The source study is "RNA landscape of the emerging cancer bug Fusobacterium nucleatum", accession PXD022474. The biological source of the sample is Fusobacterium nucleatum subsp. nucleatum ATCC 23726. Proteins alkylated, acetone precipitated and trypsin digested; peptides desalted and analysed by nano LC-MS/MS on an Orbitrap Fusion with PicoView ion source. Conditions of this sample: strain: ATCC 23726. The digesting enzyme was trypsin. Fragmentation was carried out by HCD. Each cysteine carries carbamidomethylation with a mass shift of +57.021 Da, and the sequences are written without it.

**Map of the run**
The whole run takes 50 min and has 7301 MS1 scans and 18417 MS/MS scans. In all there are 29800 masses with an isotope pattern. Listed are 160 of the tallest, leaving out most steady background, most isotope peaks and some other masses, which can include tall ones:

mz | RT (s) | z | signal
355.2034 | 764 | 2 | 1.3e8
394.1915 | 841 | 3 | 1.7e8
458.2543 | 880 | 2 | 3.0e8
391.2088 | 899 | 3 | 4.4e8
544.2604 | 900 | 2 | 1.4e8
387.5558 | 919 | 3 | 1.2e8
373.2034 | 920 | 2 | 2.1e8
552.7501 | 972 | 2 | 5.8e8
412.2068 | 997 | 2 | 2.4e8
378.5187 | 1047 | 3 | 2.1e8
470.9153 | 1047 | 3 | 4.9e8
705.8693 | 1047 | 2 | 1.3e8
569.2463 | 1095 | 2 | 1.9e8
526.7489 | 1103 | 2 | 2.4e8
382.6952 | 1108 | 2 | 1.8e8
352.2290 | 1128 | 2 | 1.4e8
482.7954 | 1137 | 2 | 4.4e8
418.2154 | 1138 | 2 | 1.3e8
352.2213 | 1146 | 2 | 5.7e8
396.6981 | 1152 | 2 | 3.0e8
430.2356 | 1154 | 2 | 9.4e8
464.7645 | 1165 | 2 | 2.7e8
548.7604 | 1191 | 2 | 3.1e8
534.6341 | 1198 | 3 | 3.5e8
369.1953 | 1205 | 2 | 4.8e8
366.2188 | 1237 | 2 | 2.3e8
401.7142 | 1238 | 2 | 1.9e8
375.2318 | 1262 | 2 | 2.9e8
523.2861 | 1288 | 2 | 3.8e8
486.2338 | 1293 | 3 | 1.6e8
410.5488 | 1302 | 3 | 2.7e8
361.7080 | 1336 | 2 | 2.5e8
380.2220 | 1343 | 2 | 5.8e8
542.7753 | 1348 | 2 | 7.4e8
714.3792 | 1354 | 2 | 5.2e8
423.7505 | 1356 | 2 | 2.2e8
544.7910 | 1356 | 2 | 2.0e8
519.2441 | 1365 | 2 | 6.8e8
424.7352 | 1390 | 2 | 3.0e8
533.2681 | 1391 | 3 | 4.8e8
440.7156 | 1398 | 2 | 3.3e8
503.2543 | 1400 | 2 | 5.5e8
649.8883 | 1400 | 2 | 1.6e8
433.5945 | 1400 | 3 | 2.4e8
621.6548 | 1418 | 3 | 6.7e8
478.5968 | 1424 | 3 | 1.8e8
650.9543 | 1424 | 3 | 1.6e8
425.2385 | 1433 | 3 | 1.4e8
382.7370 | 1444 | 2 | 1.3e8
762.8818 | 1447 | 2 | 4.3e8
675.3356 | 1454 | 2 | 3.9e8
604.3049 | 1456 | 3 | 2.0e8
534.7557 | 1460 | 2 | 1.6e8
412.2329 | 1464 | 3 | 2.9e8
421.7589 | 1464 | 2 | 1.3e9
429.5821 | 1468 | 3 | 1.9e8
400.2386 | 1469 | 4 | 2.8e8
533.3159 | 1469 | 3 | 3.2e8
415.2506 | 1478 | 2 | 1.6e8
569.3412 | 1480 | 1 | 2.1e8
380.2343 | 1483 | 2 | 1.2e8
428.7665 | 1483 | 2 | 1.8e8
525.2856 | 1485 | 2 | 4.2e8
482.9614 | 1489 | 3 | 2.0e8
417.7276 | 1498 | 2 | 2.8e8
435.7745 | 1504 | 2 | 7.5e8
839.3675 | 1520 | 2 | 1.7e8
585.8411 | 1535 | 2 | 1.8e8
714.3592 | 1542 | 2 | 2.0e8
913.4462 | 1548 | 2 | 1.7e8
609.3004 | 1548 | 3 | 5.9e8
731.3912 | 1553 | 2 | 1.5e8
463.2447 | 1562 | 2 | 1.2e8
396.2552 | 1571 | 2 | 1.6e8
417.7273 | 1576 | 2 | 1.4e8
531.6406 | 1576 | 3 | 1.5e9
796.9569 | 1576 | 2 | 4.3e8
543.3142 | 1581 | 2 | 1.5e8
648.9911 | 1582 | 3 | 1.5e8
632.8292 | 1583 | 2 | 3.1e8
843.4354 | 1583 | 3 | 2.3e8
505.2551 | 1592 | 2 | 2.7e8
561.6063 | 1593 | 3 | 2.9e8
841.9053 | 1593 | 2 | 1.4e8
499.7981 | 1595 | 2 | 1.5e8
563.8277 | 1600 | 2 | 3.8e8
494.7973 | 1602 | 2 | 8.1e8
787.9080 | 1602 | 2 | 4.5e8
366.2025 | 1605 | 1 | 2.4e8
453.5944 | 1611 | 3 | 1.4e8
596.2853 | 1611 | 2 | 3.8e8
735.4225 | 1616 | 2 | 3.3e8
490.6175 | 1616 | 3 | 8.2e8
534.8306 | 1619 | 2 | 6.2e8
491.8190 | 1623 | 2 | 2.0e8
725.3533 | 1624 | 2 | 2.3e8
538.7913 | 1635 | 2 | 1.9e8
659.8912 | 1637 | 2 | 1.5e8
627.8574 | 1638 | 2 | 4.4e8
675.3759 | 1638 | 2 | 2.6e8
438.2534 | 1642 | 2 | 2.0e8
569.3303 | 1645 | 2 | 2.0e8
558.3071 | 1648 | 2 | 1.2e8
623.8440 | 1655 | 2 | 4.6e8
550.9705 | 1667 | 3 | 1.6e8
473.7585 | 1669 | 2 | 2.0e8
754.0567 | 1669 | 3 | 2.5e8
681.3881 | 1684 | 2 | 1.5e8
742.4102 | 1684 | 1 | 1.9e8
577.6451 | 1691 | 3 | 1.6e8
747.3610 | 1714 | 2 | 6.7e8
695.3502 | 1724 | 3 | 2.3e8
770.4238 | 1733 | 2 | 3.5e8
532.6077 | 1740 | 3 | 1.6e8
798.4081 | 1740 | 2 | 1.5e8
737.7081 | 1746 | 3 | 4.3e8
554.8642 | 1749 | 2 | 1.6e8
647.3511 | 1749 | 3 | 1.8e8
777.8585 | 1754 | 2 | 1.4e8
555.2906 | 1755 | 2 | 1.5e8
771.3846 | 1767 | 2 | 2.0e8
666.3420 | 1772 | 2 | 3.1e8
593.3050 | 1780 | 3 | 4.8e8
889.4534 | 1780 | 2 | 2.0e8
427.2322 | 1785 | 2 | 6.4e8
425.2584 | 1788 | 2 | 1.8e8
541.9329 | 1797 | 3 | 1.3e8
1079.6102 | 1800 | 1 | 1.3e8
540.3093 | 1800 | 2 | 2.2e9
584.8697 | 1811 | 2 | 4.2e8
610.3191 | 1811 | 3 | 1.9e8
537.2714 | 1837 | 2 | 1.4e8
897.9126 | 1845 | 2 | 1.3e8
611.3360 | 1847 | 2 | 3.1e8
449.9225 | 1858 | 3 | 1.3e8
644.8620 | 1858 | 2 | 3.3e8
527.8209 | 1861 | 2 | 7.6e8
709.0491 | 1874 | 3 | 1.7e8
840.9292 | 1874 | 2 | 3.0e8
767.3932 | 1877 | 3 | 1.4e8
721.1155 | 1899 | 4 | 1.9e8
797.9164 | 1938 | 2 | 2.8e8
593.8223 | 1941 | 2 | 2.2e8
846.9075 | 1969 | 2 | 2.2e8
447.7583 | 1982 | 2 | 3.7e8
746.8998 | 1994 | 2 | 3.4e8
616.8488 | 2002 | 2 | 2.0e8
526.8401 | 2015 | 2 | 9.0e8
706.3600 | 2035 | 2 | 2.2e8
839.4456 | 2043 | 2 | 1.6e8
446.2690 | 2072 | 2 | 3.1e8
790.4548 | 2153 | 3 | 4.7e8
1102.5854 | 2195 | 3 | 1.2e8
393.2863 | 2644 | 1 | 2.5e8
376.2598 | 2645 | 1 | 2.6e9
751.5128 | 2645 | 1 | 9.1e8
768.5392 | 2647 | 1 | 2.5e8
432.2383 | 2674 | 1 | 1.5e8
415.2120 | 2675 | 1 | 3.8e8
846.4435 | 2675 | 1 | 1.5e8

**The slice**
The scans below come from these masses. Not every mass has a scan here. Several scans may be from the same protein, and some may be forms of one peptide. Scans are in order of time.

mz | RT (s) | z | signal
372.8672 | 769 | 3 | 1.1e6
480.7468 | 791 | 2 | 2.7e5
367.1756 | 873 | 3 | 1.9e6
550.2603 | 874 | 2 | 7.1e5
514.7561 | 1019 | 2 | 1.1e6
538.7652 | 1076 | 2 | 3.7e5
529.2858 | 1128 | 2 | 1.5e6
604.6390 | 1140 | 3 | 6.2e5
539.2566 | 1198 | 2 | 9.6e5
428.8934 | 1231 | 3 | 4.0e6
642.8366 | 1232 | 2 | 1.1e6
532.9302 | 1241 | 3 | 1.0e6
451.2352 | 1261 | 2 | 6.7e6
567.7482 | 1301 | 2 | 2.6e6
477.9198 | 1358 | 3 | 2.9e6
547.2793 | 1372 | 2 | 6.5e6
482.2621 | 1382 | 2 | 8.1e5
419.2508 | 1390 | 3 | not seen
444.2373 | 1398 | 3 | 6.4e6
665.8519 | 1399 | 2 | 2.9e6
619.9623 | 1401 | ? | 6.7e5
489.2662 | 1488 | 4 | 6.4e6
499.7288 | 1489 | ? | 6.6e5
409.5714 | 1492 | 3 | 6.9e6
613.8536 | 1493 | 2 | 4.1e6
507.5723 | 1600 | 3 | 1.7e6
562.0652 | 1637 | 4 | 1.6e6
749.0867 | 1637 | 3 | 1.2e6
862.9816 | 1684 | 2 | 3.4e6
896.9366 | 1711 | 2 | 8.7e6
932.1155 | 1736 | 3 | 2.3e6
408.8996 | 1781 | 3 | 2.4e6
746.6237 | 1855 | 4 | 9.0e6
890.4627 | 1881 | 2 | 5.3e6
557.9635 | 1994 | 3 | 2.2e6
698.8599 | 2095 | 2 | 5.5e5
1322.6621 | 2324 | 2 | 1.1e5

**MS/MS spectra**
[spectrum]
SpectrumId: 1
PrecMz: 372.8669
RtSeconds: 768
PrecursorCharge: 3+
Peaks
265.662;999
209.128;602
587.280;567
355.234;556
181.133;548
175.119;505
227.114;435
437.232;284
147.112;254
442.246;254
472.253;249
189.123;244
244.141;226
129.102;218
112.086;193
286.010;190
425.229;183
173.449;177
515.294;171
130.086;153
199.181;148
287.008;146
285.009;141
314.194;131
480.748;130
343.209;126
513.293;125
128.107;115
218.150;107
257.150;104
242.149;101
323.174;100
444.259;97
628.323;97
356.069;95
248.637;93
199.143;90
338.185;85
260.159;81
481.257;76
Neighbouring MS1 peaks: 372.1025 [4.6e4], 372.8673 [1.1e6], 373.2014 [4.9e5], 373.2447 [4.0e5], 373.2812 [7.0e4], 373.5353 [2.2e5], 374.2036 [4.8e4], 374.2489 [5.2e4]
Sequence: SRVEDAQRR - firm, 99%
Peak annotations:
immonium R-NH3	112.086
y1	175.119
b2-NH3	227.114
b2	244.141
y4-NH3²⁺	257.150
y4²⁺	265.662
y2-NH3	314.194
y5²⁺	323.174
b3	343.209
y7²⁺	437.232
a4	444.259
b4	472.253
y4-NH3	513.293
b5	587.280
y5-NH3	628.323

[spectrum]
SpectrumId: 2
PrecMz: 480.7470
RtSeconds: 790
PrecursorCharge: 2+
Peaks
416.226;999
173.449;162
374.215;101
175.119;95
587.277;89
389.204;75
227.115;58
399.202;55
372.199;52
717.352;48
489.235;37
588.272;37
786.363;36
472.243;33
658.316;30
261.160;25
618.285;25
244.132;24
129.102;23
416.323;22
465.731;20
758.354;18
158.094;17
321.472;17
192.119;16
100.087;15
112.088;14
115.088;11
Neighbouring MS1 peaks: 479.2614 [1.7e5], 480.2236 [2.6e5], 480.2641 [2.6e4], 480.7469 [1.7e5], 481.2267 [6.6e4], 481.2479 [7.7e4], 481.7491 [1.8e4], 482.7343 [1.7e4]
Relative to scan 1, the neutral mass is about 156.10 Da lighter. Shared peaks include scan 1's b4, b5 and y1.
Sequence: SRVEDAQR - firm, 99%
Peak annotations:
immonium R-NH3	112.088
y1-NH3	158.094
y1	175.119
b2-NH3	227.115
y3	374.215
b4	472.243
y4	489.235
b5	587.277
y5	618.285
b6	658.316
y6	717.352
b7	786.363

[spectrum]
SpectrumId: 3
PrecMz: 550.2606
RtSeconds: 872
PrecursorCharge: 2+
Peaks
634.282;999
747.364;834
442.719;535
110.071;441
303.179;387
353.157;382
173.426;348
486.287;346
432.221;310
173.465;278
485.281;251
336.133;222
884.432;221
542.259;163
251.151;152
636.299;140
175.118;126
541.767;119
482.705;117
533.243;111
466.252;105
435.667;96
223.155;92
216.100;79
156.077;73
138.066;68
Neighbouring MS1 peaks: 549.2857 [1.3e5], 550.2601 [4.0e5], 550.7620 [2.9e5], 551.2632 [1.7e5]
Sequence: TNHLSDEQR - firm, 99%
Peak annotations:
immonium H	110.071
y1	175.118
b2	216.100
internal HL-CO	223.155
internal HL	251.151
y2	303.179
b3-NH3	336.133
b3	353.157
y3	432.221
y7²⁺	442.719
y5	634.282
y6	747.364
y7	884.432

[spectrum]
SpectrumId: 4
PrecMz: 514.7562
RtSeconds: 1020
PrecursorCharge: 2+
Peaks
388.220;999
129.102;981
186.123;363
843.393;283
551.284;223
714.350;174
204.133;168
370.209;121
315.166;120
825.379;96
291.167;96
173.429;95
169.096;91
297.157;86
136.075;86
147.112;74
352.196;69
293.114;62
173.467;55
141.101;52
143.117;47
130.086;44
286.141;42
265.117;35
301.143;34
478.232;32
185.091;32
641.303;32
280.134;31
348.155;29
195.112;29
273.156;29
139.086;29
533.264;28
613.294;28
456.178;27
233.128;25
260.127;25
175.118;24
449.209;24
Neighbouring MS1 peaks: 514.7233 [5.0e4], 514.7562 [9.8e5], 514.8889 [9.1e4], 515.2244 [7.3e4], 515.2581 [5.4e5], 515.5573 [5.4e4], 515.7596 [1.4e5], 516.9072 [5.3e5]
Sequence: GKEYYPSGK - firm, 99%
Peak annotations:
y1-H2O	129.102
y1-NH3	130.086
immonium Y	136.075
y1	147.112
b2-NH3	169.096
internal PS	185.091
b2	186.123
y2	204.133
internal EY-CO	265.117
y3-H2O	273.156
y3	291.167
internal EY	293.114
b3-H2O	297.157
b3	315.166
internal YPS	348.155
y4-H2O	370.209
y4	388.220
internal EYY	456.178
b4	478.232
y5-H2O	533.264
y5	551.284
b5	641.303
y6	714.350
b7	825.379
y7	843.393

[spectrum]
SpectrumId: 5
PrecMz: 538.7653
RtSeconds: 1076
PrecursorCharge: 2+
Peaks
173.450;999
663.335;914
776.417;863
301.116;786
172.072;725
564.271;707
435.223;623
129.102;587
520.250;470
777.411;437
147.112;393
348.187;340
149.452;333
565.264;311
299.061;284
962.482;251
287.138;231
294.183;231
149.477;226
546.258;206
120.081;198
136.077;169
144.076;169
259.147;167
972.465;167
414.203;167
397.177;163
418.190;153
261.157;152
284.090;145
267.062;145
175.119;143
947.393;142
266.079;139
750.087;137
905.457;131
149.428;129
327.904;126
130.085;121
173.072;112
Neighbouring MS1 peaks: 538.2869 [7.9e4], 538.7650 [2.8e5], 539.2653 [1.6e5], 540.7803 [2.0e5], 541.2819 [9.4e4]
Sequence: NGELVESSNK - firm, 99%
Peak annotations:
y1-H2O	129.102
y1-NH3	130.085
a2	144.076
y1	147.112
b2	172.072
y2	261.157
b3-NH3	284.090
b3	301.116
y3	348.187
b4-NH3	397.177
b4	414.203
y4-NH3	418.190
y4	435.223
y5-H2O	546.258
y5	564.271
y6	663.335
y7	776.417
y8	905.457
y9	962.482

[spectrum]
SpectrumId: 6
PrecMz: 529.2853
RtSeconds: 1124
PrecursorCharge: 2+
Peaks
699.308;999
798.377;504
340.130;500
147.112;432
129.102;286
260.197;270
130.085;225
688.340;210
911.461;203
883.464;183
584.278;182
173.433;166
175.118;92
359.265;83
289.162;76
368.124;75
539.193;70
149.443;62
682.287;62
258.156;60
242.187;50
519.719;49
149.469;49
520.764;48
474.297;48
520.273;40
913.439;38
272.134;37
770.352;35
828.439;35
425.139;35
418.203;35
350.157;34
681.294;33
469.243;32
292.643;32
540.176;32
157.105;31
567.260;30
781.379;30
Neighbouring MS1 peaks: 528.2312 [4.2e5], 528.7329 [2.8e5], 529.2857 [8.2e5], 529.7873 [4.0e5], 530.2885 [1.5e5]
Sequence: RTPNDDVLK - firm, 99%
Peak annotations:
y1-H2O	129.102
y1-NH3	130.085
y1	147.112
y2-H2O	242.187
b2	258.156
y2	260.197
b5²⁺	292.643
b6²⁺	350.157
y3	359.265
y4	474.297
prec-H2O²⁺	520.273
prec-NH3²⁺	520.764
b5-NH3	567.260
b5	584.278
b6-H2O	681.294
b6-NH3	682.287
b6	699.308
b7	798.377
y8-H2O	883.464
b8	911.461

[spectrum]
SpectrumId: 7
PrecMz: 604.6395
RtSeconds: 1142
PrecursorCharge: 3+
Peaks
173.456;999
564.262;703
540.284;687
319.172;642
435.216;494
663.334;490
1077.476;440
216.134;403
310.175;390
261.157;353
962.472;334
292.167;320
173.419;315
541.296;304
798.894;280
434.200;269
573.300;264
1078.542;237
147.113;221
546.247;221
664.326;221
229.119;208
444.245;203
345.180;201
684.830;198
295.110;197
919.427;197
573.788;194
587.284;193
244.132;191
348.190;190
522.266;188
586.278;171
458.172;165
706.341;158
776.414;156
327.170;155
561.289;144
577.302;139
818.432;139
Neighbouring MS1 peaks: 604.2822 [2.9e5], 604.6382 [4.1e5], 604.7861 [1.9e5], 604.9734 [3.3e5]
Relative to scan 5, the neutral mass is about 735.38 Da heavier. The peaks in common include scan 5's y1, y2, y3, y4, y5, y6, y7 and y9.
Sequence: SKEVYKN(+0.98)GELVESSNK - good, 95%
Peak annotations:
y1	147.113
b2	216.134
internal EV	229.119
y2-NH3	244.132
y2	261.157
internal YK	292.167
b3-H2O	327.170
b3	345.180
y3	348.190
y4	435.216
b4	444.245
y5-H2O	546.247
y5	564.262
y6	663.334
y12²⁺	684.830
y7	776.414
y14²⁺	798.894
y9	962.472

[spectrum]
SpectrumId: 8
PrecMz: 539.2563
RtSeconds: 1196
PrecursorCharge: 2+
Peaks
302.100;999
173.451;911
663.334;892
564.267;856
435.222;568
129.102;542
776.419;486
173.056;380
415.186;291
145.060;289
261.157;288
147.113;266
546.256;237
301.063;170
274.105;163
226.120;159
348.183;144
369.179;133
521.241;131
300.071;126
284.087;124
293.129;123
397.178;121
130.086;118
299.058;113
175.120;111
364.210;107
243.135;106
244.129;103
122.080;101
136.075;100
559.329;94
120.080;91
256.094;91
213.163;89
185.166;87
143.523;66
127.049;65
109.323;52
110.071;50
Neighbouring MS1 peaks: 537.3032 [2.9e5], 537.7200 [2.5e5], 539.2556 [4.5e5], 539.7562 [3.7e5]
Compared with scan 5, this peptide measures about 0.98 Da heavier. Recurring here: that scan's y1, y2, y4, y5, y6 and y7. Moved by the same mass: scan 5's b2 to 173.056, b3 to 302.100, b4 to 415.186.
Sequence: N(+0.98)GELVESSNK - firm, 99%
Peak annotations:
y1-H2O	129.102
y1-NH3	130.086
a2	145.060
y1	147.113
b2	173.056
internal LV-CO	185.166
internal LV	213.163
internal EL	243.135
y2-NH3	244.129
y2	261.157
a3	274.105
b3-H2O	284.087
b3	302.100
b4-H2O	397.178
b4	415.186
y4	435.222
y5-H2O	546.256
y5	564.267
y6	663.334
y7	776.419

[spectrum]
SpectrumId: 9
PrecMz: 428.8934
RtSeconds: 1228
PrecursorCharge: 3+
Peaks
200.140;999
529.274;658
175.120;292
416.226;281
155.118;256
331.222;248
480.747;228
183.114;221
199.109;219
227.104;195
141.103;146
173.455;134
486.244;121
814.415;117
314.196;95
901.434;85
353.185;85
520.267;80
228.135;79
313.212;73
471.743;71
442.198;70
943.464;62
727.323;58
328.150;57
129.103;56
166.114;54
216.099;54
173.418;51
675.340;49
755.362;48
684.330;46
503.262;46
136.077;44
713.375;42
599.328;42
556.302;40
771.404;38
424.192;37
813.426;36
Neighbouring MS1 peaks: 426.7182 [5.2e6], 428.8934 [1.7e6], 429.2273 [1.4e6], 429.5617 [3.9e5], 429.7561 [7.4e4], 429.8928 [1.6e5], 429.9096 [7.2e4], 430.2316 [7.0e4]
Sequence: NIPETNIGDRR - firm, 99%
Peak annotations:
y2²⁺	166.114
y1	175.120
internal PE-CO	199.109
a2	200.140
internal TN	216.099
internal PE	227.104
b2	228.135
y2-H2O	313.212
y2-NH3	314.196
internal PET	328.150
y2	331.222
y9³⁺	353.185
y7²⁺	416.226
y8-H2O²⁺	471.743
y8²⁺	480.747
y4-NH3	486.244
y9-H2O²⁺	520.267
y9²⁺	529.274
y5-NH3	599.328
y6-NH3	713.375
y7-NH3	814.415
y8-NH3	943.464

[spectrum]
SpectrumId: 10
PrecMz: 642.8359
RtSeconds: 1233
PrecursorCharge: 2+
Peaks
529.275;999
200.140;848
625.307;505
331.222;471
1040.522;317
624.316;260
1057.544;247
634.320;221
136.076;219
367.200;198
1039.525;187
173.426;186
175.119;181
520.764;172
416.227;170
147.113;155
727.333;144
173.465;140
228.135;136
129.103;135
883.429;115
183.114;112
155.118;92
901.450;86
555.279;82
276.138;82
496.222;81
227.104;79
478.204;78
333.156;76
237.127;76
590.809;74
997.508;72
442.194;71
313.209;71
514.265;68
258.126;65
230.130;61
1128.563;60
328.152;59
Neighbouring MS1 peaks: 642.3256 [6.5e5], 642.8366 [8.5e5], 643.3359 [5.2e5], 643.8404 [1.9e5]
Same neutral mass as scan 9, in a different charge state and at about the same time. Recurring here: that scan's b2, y1, y2, y7²⁺ and y9²⁺.
Sequence: NIPETNIGDRR - firm, 98%
Peak annotations:
y1	175.119
a2	200.140
internal PE	227.104
b2	228.135
y2-H2O	313.209
internal PET	328.152
y2	331.222
y7²⁺	416.227
internal PETN	442.194
y9-NH3²⁺	520.764
y9²⁺	529.275
b5	555.279
prec-NH3²⁺	634.320
y9-H2O	1039.525
y9-NH3	1040.522
y9	1057.544

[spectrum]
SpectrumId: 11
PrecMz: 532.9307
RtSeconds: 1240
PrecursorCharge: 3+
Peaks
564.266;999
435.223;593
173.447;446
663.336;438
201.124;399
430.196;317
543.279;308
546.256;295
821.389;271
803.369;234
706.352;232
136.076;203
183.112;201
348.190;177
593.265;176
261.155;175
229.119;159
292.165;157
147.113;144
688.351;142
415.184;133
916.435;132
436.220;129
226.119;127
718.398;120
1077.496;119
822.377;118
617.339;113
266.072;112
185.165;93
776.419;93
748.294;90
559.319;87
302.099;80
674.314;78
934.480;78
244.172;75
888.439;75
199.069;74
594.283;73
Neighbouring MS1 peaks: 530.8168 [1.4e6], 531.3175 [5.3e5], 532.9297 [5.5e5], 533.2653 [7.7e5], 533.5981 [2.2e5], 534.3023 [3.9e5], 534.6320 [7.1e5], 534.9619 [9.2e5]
Compared with scan 7, the neutral mass is about 215.13 Da lighter. Shared peaks include scan 7's y1, y2, y3, y4, y5, y6 and y7. Moved by the same mass: that scan's b4 to 229.119 (b2 here).
Sequence: EVYKN(+0.98)GELVESSNK - good, 90%
Peak annotations:
immonium Y	136.076
y1	147.113
a2	201.124
b2	229.119
y2	261.155
internal YK	292.165
internal N(+0.98)GE	302.099
y3	348.190
internal N(+0.98)GEL	415.184
internal KN(+0.98)GE	430.196
y4	435.223
y5-H2O	546.256
y5	564.266
y6	663.336
b6-H2O	674.314
y7	776.419
b7-H2O	803.369
y8-NH3	888.439
b8-H2O	916.435
y10	1077.496

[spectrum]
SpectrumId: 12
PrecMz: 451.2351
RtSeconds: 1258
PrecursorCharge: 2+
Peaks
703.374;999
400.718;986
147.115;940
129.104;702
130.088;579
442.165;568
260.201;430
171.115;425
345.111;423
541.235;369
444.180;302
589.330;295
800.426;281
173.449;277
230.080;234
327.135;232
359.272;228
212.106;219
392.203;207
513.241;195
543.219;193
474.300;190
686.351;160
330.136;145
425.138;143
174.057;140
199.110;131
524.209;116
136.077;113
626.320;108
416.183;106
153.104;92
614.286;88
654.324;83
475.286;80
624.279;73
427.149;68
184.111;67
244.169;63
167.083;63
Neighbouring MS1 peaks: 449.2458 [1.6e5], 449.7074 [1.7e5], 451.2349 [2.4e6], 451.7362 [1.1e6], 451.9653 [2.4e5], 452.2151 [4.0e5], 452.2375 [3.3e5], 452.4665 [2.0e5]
Compared with scan 6, this peptide measures about 156.10 Da lighter. Shared peaks include scan 6's y1, y2, y3 and y4. Moved by the same mass: scan 6's b6 to 543.219 (b5 here).
Sequence: TPNDDVLK - firm, 99%
Peak annotations:
y1-H2O	129.104
y1-NH3	130.088
y1	147.115
a2	171.115
internal PN-CO	184.111
b2	199.110
internal PN	212.106
internal ND	230.080
y2	260.201
internal PND	327.135
internal DDV	330.136
internal NDD	345.111
y3	359.272
y7-NH3²⁺	392.203
y7²⁺	400.718
internal PNDD	442.165
internal NDDV	444.180
y4	474.300
internal PNDDV	541.235
b5	543.219
y5	589.330
b6-H2O	624.279
internal PNDDVL	654.324
y6-NH3	686.351
y6	703.374
y7	800.426

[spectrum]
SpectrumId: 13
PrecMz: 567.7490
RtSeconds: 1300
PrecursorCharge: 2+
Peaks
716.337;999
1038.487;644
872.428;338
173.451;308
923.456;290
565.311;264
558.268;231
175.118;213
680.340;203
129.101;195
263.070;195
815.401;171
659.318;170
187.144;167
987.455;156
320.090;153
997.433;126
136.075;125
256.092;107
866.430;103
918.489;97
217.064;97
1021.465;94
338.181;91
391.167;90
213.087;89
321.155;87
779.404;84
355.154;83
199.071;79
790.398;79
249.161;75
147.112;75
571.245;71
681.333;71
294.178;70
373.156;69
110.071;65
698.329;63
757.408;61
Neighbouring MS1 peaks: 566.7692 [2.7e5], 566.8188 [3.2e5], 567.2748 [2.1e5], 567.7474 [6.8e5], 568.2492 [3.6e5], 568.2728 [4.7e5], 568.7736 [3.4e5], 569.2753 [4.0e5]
Sequence: M(+15.99)N(+0.98)GVGTGYYR - firm, 99%
Peak annotations:
immonium Y	136.075
y1	175.118
b2-CH4SO	199.071
b3-CH4SO	256.092
b2	263.070
b3	320.090
y2-NH3	321.155
y2	338.181
y4	558.268
y5	659.318
y6-H2O	698.329
y6	716.337
y7	815.401
y8	872.428
y9	987.455

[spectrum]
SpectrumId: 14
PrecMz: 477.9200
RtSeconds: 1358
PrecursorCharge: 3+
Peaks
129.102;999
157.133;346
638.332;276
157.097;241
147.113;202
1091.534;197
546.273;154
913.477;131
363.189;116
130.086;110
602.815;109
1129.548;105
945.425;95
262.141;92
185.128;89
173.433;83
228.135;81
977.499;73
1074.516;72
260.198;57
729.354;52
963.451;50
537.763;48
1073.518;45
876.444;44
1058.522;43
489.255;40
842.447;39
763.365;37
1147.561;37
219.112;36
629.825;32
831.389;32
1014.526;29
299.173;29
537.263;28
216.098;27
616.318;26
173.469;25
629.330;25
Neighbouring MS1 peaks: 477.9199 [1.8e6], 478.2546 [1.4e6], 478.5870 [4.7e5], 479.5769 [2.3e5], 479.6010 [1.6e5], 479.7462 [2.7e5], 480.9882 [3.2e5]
Sequence: GVAINTLREDTDK - firm, 99%
Peak annotations:
a2	129.102
y1-NH3	130.086
y1	147.113
b2	157.097
internal AI-CO	157.133
internal AI	185.128
internal NT	216.098
b3	228.135
y2	262.141
internal AIN	299.173
y3	363.189
y8²⁺	489.255
y9-H2O²⁺	537.263
y9-NH3²⁺	537.763
y9²⁺	546.273
y10²⁺	602.815
y11-H2O²⁺	629.330
y11-NH3²⁺	629.825
y11²⁺	638.332
y6	763.365
y7	876.444
y8	977.499
y9-H2O	1073.518
y9-NH3	1074.516
y9	1091.534

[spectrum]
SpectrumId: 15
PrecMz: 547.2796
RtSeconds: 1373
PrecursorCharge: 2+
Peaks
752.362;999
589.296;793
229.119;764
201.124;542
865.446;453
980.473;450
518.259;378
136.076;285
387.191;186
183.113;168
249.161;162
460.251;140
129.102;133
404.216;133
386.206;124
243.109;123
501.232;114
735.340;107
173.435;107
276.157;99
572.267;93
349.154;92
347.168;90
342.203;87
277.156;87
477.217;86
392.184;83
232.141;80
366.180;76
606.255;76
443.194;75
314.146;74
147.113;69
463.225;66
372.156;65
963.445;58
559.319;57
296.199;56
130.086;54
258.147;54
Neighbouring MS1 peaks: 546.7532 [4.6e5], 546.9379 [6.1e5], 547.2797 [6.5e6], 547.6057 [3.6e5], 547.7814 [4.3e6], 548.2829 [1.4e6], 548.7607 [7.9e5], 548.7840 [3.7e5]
Sequence: IDIYANQEK - firm, 99%
Peak annotations:
y1-H2O	129.102
y1-NH3	130.086
immonium Y	136.076
y1	147.113
a2	201.124
b2	229.119
internal NQ	243.109
internal IY-CO	249.161
y2-H2O	258.147
y2	276.157
internal IY	277.156
internal ANQ	314.146
b3	342.203
internal YAN	349.154
internal NQE	372.156
y3-H2O	386.206
y3-NH3	387.191
internal DIY	392.184
y3	404.216
y4-NH3	501.232
y4	518.259
y5-NH3	572.267
y5	589.296
y6-NH3	735.340
y6	752.362
y7	865.446
y8-NH3	963.445
y8	980.473

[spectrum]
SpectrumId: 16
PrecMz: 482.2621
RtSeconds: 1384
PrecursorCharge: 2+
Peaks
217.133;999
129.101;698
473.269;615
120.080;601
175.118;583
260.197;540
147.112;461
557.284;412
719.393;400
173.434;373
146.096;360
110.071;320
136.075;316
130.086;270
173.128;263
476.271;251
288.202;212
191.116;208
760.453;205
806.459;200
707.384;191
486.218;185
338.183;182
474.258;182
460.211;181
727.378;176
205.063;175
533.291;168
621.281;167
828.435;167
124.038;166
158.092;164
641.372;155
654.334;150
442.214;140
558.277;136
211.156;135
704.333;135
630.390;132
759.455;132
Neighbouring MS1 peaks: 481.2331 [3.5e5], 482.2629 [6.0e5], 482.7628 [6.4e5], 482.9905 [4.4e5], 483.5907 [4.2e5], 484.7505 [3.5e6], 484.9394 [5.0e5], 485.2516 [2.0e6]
Sequence: KESLMN(+0.98)IK - speculative, 25%; else MISKEDIK - speculative, 20%
Peak annotations for the first candidate:
y1-H2O	129.101
y1-NH3	130.086
y1	147.112
y2	260.197
b6	704.333

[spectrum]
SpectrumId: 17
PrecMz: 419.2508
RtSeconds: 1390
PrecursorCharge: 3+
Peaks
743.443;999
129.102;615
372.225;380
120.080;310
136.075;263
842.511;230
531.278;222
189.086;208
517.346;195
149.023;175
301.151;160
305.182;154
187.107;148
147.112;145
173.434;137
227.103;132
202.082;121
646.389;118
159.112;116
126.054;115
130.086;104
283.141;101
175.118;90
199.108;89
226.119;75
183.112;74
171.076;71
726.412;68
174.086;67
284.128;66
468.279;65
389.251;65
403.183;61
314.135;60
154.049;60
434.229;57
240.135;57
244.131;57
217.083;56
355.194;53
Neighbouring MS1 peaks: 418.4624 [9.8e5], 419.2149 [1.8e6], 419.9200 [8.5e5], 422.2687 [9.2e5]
Sequence: INSVVPEKLTR - firm, 99%
Peak annotations:
y1	175.118
internal NSV-H2O	283.141
internal NSV	301.151
y6²⁺	372.225
y3	389.251
internal PEKL	468.279
y4	517.346
y5	646.389
y6-NH3	726.412
y6	743.443
y7	842.511

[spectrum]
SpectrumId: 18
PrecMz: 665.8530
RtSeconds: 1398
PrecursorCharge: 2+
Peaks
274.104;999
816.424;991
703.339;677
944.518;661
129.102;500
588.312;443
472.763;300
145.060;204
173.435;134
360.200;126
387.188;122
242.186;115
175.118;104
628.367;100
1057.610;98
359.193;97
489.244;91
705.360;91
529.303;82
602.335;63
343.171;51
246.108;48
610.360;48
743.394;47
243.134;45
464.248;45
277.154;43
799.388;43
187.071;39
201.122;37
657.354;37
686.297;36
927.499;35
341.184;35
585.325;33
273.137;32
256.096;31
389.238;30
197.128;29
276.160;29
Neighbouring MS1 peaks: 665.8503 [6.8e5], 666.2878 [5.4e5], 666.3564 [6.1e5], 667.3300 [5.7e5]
Sequence: SGEIKLDVENAR - firm, 99%
Peak annotations:
b2	145.060
y1	175.118
internal GE	187.071
internal IK	242.186
internal EI	243.134
a3	246.108
b3-H2O	256.096
b3	274.104
y3-NH3	343.171
a4	359.193
y3	360.200
b4	387.188
y8-NH3²⁺	464.248
y8²⁺	472.763
y4	489.244
y9²⁺	529.303
y5	588.312
b6-H2O	610.360
b6	628.367
y6	703.339
b7	743.394
y7-NH3	799.388
y7	816.424
y8-NH3	927.499
y8	944.518
y9	1057.610

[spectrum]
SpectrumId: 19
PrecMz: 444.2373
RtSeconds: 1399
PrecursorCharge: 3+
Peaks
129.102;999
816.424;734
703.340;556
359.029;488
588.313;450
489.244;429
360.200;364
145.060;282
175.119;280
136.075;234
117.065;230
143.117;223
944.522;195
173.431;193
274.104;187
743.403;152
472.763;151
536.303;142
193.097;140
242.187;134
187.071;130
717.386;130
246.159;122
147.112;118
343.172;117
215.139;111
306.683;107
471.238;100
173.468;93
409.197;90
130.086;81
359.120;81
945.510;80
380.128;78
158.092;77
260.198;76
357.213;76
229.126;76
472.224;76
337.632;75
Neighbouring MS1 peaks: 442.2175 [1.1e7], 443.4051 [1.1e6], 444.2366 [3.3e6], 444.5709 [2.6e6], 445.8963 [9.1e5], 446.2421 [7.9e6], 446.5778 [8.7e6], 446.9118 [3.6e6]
The same neutral mass as scan 18, in a different charge state and at about the same time. The peaks in common include scan 18's y1, y3, y4, y5, y6, y7, y8 and y8²⁺.
Sequence: SGEIKLDVENAR - firm, 99%
Peak annotations:
a2	117.065
b2	145.060
y1-NH3	158.092
y1	175.119
internal GE	187.071
y2-NH3	229.126
internal IK	242.187
y2	246.159
b3	274.104
y3-NH3	343.172
internal KLD	357.213
y3	360.200
y4-H2O	471.238
y4-NH3	472.224
y8²⁺	472.763
y4	489.244
y5	588.313
y6	703.340
b7	743.403
y7	816.424
y8	944.522

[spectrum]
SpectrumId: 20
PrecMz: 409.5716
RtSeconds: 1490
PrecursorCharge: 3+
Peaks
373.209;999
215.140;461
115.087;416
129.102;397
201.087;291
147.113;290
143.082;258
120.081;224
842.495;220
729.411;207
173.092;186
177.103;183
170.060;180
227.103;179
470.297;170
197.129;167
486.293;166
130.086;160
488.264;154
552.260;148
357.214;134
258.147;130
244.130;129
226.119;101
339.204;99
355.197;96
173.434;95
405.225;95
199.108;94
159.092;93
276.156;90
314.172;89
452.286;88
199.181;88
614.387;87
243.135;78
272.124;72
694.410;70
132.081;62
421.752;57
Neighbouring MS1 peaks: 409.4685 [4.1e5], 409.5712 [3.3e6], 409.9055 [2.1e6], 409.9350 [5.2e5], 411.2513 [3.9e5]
Sequence: AAEILDKLPEK - firm, 99%
Peak annotations:
a2	115.087
y1-H2O	129.102
y1-NH3	130.086
b2	143.082
y1	147.113
internal AE-CO	173.092
internal PE-CO	199.108
internal AE	201.087
internal EI-CO	215.140
internal PE	227.103
internal EI	243.135
a3	244.130
y2-H2O	258.147
b3	272.124
y2	276.156
internal AEI	314.172
y3-H2O	355.197
internal LDK	357.214
y3	373.209
y7²⁺	421.752
internal ILDK	470.297
y4	486.293
y5	614.387
y6	729.411
y7	842.495

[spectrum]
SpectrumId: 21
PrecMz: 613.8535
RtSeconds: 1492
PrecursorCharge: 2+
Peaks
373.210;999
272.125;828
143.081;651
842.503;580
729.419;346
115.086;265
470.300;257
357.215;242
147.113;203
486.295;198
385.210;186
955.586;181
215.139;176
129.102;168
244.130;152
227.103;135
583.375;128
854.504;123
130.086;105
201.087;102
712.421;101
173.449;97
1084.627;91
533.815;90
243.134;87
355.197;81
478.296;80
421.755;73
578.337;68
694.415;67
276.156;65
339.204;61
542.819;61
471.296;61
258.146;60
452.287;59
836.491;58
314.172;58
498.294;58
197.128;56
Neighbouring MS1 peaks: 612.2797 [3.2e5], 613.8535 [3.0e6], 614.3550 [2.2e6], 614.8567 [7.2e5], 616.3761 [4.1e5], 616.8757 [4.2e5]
Same neutral mass as scan 20, at another charge and at about the same time. The peaks in common include scan 20's b3, y1, y2, y3, y4, y6, y7 and y7²⁺.
Sequence: AAEILDKLPEK - firm, 99%
Peak annotations:
a2	115.086
y1-H2O	129.102
y1-NH3	130.086
b2	143.081
y1	147.113
internal AE	201.087
internal EI-CO	215.139
internal PE	227.103
internal EI	243.134
a3	244.130
y2-H2O	258.146
b3	272.125
y2	276.156
internal AEI	314.172
y3-H2O	355.197
a4	357.215
y3	373.210
b4	385.210
y7²⁺	421.755
a5	470.300
y8²⁺	478.296
y4	486.295
b5	498.294
y9-H2O²⁺	533.815
y9²⁺	542.819
y10²⁺	578.337
y6	729.419
b8-H2O	836.491
y7	842.503
b8	854.504
y8	955.586
y9	1084.627

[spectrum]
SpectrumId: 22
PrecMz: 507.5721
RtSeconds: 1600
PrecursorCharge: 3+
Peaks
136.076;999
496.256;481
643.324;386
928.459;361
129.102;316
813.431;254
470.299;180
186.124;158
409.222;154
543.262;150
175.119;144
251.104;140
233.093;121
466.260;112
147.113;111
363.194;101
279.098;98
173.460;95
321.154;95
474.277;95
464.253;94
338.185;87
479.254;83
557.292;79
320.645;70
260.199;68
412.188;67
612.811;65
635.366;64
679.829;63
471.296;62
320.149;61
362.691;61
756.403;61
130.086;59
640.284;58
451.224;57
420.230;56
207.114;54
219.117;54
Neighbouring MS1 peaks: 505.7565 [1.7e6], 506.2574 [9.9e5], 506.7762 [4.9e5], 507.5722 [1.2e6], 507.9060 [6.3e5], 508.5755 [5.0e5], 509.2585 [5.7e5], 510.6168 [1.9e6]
Sequence: YDEGKDGLFSAYR - firm, 99%
Peak annotations:
immonium Y	136.076
y1	175.119
internal GK	186.124
a2	251.104
b2	279.098
y2-NH3	321.154
y2	338.185
y3	409.222
y4	496.256
y10²⁺	557.292
y11-H2O²⁺	612.811
y5	643.324
y6	756.403
y7	813.431
y8	928.459

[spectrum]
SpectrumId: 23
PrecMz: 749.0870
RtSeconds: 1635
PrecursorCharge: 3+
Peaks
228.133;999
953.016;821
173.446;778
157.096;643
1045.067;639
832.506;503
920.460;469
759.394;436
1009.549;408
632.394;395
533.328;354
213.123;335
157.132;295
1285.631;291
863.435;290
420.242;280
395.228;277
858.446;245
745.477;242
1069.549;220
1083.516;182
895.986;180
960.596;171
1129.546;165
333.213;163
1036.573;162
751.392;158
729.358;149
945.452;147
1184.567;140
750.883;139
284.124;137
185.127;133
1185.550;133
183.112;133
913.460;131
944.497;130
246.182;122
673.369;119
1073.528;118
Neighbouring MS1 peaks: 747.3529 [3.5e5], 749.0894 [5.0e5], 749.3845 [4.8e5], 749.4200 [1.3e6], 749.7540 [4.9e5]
Sequence: GVAINTLREDTDKSIVLSSVK - tentative, 50%; else GVAINTLREDTDKSIVISSVK - tentative, 50%
Peak annotations for the first candidate:
b2	157.096
internal AI-CO	157.132
internal AI	185.127
b3	228.133
y2	246.182
y3	333.213
y4	420.242
y5	533.328
y6	632.394
y18³⁺	673.369
y7	745.477
b14²⁺	750.883
y8	832.506
y16²⁺	895.986
y17-NH3²⁺	944.497
y17²⁺	953.016
y9	960.596
y18²⁺	1009.549
y19-NH3²⁺	1036.573
y19²⁺	1045.067
b10	1069.549
b12	1285.631

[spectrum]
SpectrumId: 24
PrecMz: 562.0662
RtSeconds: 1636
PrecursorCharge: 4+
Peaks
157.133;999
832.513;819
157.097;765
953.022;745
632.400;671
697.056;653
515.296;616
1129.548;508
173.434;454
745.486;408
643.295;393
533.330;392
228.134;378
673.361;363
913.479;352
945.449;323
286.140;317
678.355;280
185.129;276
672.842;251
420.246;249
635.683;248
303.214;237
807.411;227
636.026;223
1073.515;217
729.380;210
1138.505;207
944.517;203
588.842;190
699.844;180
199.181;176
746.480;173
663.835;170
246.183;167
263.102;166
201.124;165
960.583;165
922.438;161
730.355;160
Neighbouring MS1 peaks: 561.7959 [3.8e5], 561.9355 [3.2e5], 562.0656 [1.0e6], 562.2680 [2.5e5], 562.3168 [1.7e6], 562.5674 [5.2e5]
Sequence: GVAINTLREDTDKSIVLSSVK - tentative, 50%; else GVAINTLREDTDKSIVISSVK - tentative, 50%
Peak annotations for the first candidate:
b2	157.097
internal AI-CO	157.133
internal AI	185.129
internal SI	201.124
b3	228.134
y2	246.183
y4	420.246
y5	533.330
y11²⁺	588.842
y6	632.400
y17³⁺	635.683
y19³⁺	697.056
y7	745.486
y8	832.513
y17²⁺	953.022

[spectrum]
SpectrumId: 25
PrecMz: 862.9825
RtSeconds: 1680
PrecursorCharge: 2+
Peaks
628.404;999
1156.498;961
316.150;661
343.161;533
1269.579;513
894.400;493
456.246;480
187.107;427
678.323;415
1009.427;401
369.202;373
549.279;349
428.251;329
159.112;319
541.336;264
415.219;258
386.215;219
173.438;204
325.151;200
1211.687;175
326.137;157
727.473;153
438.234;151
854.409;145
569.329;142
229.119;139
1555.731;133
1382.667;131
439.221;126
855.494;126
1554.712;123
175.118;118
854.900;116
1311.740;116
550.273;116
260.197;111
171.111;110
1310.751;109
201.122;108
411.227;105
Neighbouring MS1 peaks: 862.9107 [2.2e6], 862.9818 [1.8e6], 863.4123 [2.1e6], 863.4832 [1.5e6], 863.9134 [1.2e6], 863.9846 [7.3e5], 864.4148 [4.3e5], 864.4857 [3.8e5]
Sequence: SVEVVNNQQVPASLIK - good, 90%
Peak annotations:
a2	159.112
b2	187.107
y2	260.197
b3	316.150
b4	415.219
y6	628.404
y7	727.473
y11	1211.687
y12	1310.751

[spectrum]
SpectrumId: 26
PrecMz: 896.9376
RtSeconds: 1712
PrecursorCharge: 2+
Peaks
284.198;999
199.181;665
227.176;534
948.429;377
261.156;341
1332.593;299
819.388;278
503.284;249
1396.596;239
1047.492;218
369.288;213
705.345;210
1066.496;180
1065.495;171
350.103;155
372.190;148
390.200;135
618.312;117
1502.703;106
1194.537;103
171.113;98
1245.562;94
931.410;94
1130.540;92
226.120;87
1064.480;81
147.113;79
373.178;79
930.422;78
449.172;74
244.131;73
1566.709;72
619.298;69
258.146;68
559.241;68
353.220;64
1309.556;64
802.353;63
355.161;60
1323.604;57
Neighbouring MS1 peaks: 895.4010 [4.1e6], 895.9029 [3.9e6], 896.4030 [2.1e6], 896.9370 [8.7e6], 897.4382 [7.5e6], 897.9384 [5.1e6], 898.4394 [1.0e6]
Sequence: ILGISDM(+15.99)VENSDLENK - firm, 99%
Peak annotations:
y1	147.113
internal LG	171.113
a2	199.181
b2	227.176
y2-NH3	244.131
internal GIS	258.146
y2	261.156
b3	284.198
internal SDM(+15.99)	350.103
y3-H2O	372.190
y3	390.200
internal SDM(+15.99)V	449.172
y4	503.284
y5	618.312
y6	705.345
y7-NH3	802.353
y7	819.388
y8-H2O	930.422
y8-NH3	931.410
y8	948.429
y9	1047.492
y10-CH4SO	1130.540
y10	1194.537
y11-CH4SO	1245.562
y11	1309.556
y12-CH4SO	1332.593
y12	1396.596
y14-CH4SO	1502.703
y14	1566.709

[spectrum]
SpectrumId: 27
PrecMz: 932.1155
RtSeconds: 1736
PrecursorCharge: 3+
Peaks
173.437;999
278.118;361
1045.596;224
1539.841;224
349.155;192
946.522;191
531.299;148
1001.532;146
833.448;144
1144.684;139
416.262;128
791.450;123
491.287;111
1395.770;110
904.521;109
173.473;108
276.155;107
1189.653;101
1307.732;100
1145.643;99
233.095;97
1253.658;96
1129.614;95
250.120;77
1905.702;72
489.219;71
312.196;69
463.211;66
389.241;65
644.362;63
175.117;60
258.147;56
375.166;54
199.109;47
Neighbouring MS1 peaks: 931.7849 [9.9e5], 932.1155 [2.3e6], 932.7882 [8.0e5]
Sequence: YNAANYETTQDQSYVVLNDISKEK at M+1 - good, 90%
Peak annotations:
a2	250.120
y2-H2O	258.147
y2	276.155
b2	278.118
b3	349.155
y4	491.287
y7	833.448
y8	946.522
y9	1045.596
y10	1144.684
y11	1307.732

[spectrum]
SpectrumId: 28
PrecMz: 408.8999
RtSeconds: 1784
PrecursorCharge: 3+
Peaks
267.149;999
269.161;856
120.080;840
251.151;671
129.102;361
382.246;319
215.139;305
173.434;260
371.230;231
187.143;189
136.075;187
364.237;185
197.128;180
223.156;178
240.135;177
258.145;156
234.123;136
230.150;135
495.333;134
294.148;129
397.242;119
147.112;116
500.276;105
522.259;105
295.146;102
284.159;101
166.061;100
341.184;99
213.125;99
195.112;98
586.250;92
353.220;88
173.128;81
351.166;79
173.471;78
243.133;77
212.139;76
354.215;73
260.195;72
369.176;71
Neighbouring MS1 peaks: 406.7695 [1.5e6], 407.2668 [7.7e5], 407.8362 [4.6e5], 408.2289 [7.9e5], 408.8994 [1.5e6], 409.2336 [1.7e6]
Sequence: KEIEETILHL - firm, 99%
Peak annotations:
a2	230.150
b2-H2O	240.135
y2-H2O	251.151
b2	258.145
y2	269.161
b3-H2O	353.220
y3-H2O	364.237
b3	371.230
y3	382.246
y4	495.333
b4	500.276

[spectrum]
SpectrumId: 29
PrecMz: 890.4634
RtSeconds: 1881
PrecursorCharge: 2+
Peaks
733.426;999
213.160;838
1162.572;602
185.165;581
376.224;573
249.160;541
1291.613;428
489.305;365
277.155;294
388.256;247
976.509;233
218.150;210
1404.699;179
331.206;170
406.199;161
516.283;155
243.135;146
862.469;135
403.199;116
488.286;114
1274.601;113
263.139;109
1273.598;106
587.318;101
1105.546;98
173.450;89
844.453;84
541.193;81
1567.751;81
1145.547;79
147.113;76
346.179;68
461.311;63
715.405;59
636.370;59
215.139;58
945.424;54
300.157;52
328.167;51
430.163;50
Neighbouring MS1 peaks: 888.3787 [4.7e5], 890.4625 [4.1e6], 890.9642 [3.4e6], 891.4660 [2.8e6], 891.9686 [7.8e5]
Sequence: LVYLEGENEPFTGIAK - firm, 99%
Peak annotations:
y1	147.113
a2	185.165
b2	213.160
internal LE-CO	215.139
y2	218.150
internal LE	243.135
internal YL-CO	249.160
internal VY	263.139
internal YL	277.155
internal LEG	300.157
internal PFT-H2O	328.167
internal PFT	346.179
b3	376.224
y4	388.256
internal PFTG	403.199
internal YLE	406.199
a4	461.311
b4	489.305
internal PFTGI	516.283
internal PFTGIA	587.318
y6	636.370
y7-H2O	715.405
y7	733.426
y8-H2O	844.453
y8	862.469
y9	976.509
y10	1105.546
y11-NH3	1145.547
y11	1162.572
b11-H2O	1273.598
b11-NH3	1274.601
b11	1291.613
y13	1404.699
y14	1567.751

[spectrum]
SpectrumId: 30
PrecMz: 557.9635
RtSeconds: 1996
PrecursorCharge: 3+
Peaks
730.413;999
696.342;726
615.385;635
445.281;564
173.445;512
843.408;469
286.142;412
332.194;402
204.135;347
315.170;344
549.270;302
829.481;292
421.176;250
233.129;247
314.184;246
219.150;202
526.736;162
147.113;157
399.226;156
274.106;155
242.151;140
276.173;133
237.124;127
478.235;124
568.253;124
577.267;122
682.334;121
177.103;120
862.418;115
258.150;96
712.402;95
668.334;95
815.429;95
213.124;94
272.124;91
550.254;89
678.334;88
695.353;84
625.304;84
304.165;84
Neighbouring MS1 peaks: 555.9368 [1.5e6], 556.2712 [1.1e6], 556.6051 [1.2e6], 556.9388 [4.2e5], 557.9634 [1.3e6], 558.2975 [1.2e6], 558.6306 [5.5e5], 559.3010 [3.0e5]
Sequence: FKSDAFFVDGLLQGK - firm, 99%
Peak annotations:
y1	147.113
y2	204.135
internal LQ	242.151
internal VDG	272.124
internal SDA	274.106
b2	276.173
internal DGL	286.142
y3-H2O	314.184
y3-NH3	315.170
y3	332.194
internal DGLL	399.226
internal SDAF	421.176
y4	445.281
b4	478.235
b5	549.270
y6	615.385
b6-H2O	678.334
b6	696.342
y7-H2O	712.402
y7	730.413
y8	829.481
b7	843.408

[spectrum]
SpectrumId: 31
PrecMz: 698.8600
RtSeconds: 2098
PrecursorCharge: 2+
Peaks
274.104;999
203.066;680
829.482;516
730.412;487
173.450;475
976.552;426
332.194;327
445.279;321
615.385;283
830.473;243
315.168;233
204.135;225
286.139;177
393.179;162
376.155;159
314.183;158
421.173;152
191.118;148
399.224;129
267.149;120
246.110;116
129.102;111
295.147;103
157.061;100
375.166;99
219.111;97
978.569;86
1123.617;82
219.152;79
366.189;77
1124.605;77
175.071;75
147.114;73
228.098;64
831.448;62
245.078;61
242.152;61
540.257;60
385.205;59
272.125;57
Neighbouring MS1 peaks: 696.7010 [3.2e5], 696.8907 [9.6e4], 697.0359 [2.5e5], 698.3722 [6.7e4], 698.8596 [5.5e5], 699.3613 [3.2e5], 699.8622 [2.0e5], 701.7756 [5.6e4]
Compared with scan 30, the neutral mass is about 275.16 Da lighter. Shared peaks include scan 30's y1, y2, y3, y4, y6, y7 and y8. Moved by the same mass: that scan's b4 to 203.066 (b2 here), b5 to 274.104 (b3 here), b6 to 421.173 (b4 here).
Sequence: SDAFFVDGLLQGK - firm, 99%
Peak annotations:
y1-H2O	129.102
y1	147.114
a2	175.071
b2	203.066
y2	204.135
internal LQ	242.152
a3	246.110
internal FF-CO	267.149
internal VDG	272.125
b3	274.104
internal DGL	286.139
internal FF	295.147
y3-H2O	314.183
y3-NH3	315.168
y3	332.194
a4	393.179
internal DGLL	399.224
b4	421.173
y4	445.279
y6	615.385
y7	730.412
y8	829.482
y9	976.552
y10	1123.617

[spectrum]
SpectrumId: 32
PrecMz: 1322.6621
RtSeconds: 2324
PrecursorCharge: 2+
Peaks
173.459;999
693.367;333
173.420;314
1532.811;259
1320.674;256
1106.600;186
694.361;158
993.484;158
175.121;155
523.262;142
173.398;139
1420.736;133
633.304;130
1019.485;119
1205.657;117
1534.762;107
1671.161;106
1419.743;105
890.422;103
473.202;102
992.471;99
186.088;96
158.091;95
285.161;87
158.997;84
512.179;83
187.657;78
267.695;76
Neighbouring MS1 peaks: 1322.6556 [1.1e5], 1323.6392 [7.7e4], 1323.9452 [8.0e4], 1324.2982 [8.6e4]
Sequence: NAVDELNENILVDVLNAN(+0.98)GIGGYAR - good, 85%
Peak annotations:
a2	158.091
y1	175.121
b2	186.088
b3	285.161
y5	523.262
y7	693.367
y10	993.484
y12	1205.657
y13	1320.674
y14	1419.743
y14+i	1420.736
y15	1532.811

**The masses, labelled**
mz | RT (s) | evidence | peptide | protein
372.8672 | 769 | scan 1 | SRVEDAQRR | Outer membrane protein, OMP85 family (D5REY3)
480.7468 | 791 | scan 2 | SRVEDAQR | Outer membrane protein, OMP85 family (D5REY3)
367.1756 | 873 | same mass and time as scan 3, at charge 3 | TNHLSDEQR | MORN repeat protein (D5RBK3)
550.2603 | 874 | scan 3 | TNHLSDEQR | MORN repeat protein (D5RBK3)
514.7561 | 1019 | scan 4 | GKEYYPSGK | MORN repeat protein (D5RBK3)
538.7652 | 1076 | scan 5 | NGELVESSNK | MORN repeat protein (D5RBK3)
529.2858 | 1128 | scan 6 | RTPNDDVLK | Outer membrane protein, OMP85 family (D5REY3)
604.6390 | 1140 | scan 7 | SKEVYKN(+0.98)GELVESSNK | MORN repeat protein (D5RBK3)
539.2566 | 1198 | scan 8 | N(+0.98)GELVESSNK | MORN repeat protein (D5RBK3)
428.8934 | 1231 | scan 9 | NIPETNIGDRR | LytR/CpsA/Psr regulator C-terminal domain-containing protein (D5RD61)
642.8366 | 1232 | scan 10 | NIPETNIGDRR | LytR/CpsA/Psr regulator C-terminal domain-containing protein (D5RD61)
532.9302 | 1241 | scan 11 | EVYKN(+0.98)GELVESSNK | MORN repeat protein (D5RBK3)
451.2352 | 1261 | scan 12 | TPNDDVLK | Outer membrane protein, OMP85 family (D5REY3)
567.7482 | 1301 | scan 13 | M(+15.99)N(+0.98)GVGTGYYR | MORN repeat protein (D5RBK3)
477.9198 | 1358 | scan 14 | GVAINTLREDTDK | Outer membrane protein, OMP85 family (D5REY3)
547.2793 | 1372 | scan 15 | IDIYANQEK | LytR/CpsA/Psr regulator C-terminal domain-containing protein (D5RD61)
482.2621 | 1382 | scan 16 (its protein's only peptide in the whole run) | KESLMN(+0.98)IK (only a guess) | sppA, if the peptide is right (rests on one peptide)
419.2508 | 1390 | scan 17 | INSVVPEKLTR | LytR/CpsA/Psr regulator C-terminal domain-containing protein (D5RD61)
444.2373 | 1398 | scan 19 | SGEIKLDVENAR | LytR/CpsA/Psr regulator C-terminal domain-containing protein (D5RD61)
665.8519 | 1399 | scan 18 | SGEIKLDVENAR | LytR/CpsA/Psr regulator C-terminal domain-containing protein (D5RD61)
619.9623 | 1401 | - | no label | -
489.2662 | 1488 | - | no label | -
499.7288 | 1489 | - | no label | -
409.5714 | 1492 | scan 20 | AAEILDKLPEK | LytR/CpsA/Psr regulator C-terminal domain-containing protein (D5RD61)
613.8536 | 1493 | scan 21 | AAEILDKLPEK | LytR/CpsA/Psr regulator C-terminal domain-containing protein (D5RD61)
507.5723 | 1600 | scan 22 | YDEGKDGLFSAYR | MORN repeat protein (D5RBK3)
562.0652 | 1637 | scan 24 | GVAINTLREDTDKSIVLSSVK (I or L uncertain) | Outer membrane protein, OMP85 family (D5REY3)
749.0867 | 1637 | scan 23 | GVAINTLREDTDKSIVLSSVK (I or L uncertain) | Outer membrane protein, OMP85 family (D5REY3)
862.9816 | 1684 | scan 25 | SVEVVNNQQVPASLIK | Outer membrane protein, OMP85 family (D5REY3)
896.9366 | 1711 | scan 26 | ILGISDM(+15.99)VENSDLENK | LytR/CpsA/Psr regulator C-terminal domain-containing protein (D5RD61)
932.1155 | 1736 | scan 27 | YNAANYETTQDQSYVVLNDISKEK at M+1 | LytR/CpsA/Psr regulator C-terminal domain-containing protein (D5RD61)
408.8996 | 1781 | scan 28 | KEIEETILHL | MORN repeat protein (D5RBK3)
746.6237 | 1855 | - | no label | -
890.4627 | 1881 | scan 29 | LVYLEGENEPFTGIAK | MORN repeat protein (D5RBK3)
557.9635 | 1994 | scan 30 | FKSDAFFVDGLLQGK | MORN repeat protein (D5RBK3)
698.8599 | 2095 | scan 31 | SDAFFVDGLLQGK | MORN repeat protein (D5RBK3)
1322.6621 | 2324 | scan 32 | NAVDELNENILVDVLNAN(+0.98)GIGGYAR | LytR/CpsA/Psr regulator C-terminal domain-containing protein (D5RD61)

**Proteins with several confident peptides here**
- Scans 1, 2, 6, 12, 14, 23, 24 and 25: 7 peptides of Outer membrane protein, OMP85 family (HMPREF0397_1768, D5REY3). These scans cover residues 32-47, 110-130, 157-165 and 289-297 of its 702 residues.
- Scans 3, 4, 5, 7, 8, 11, 13, 22, 28, 29, 30 and 31: 11 peptides of MORN repeat protein (HMPREF0397_0588, D5RBK3). These scans cover residues 39-54, 77-100, 184-199, 248-256, 266-288 and 342-351 of its 351 residues.
- Scans 9, 10, 15, 17, 18, 19, 20, 21, 26, 27 and 32: 8 peptides of LytR/CpsA/Psr regulator C-terminal domain-containing protein (HMPREF0397_1146, D5RD61). These scans cover residues 93-103, 109-131, 150-174, 188-222, 252-260 and 306-321 of its 327 residues.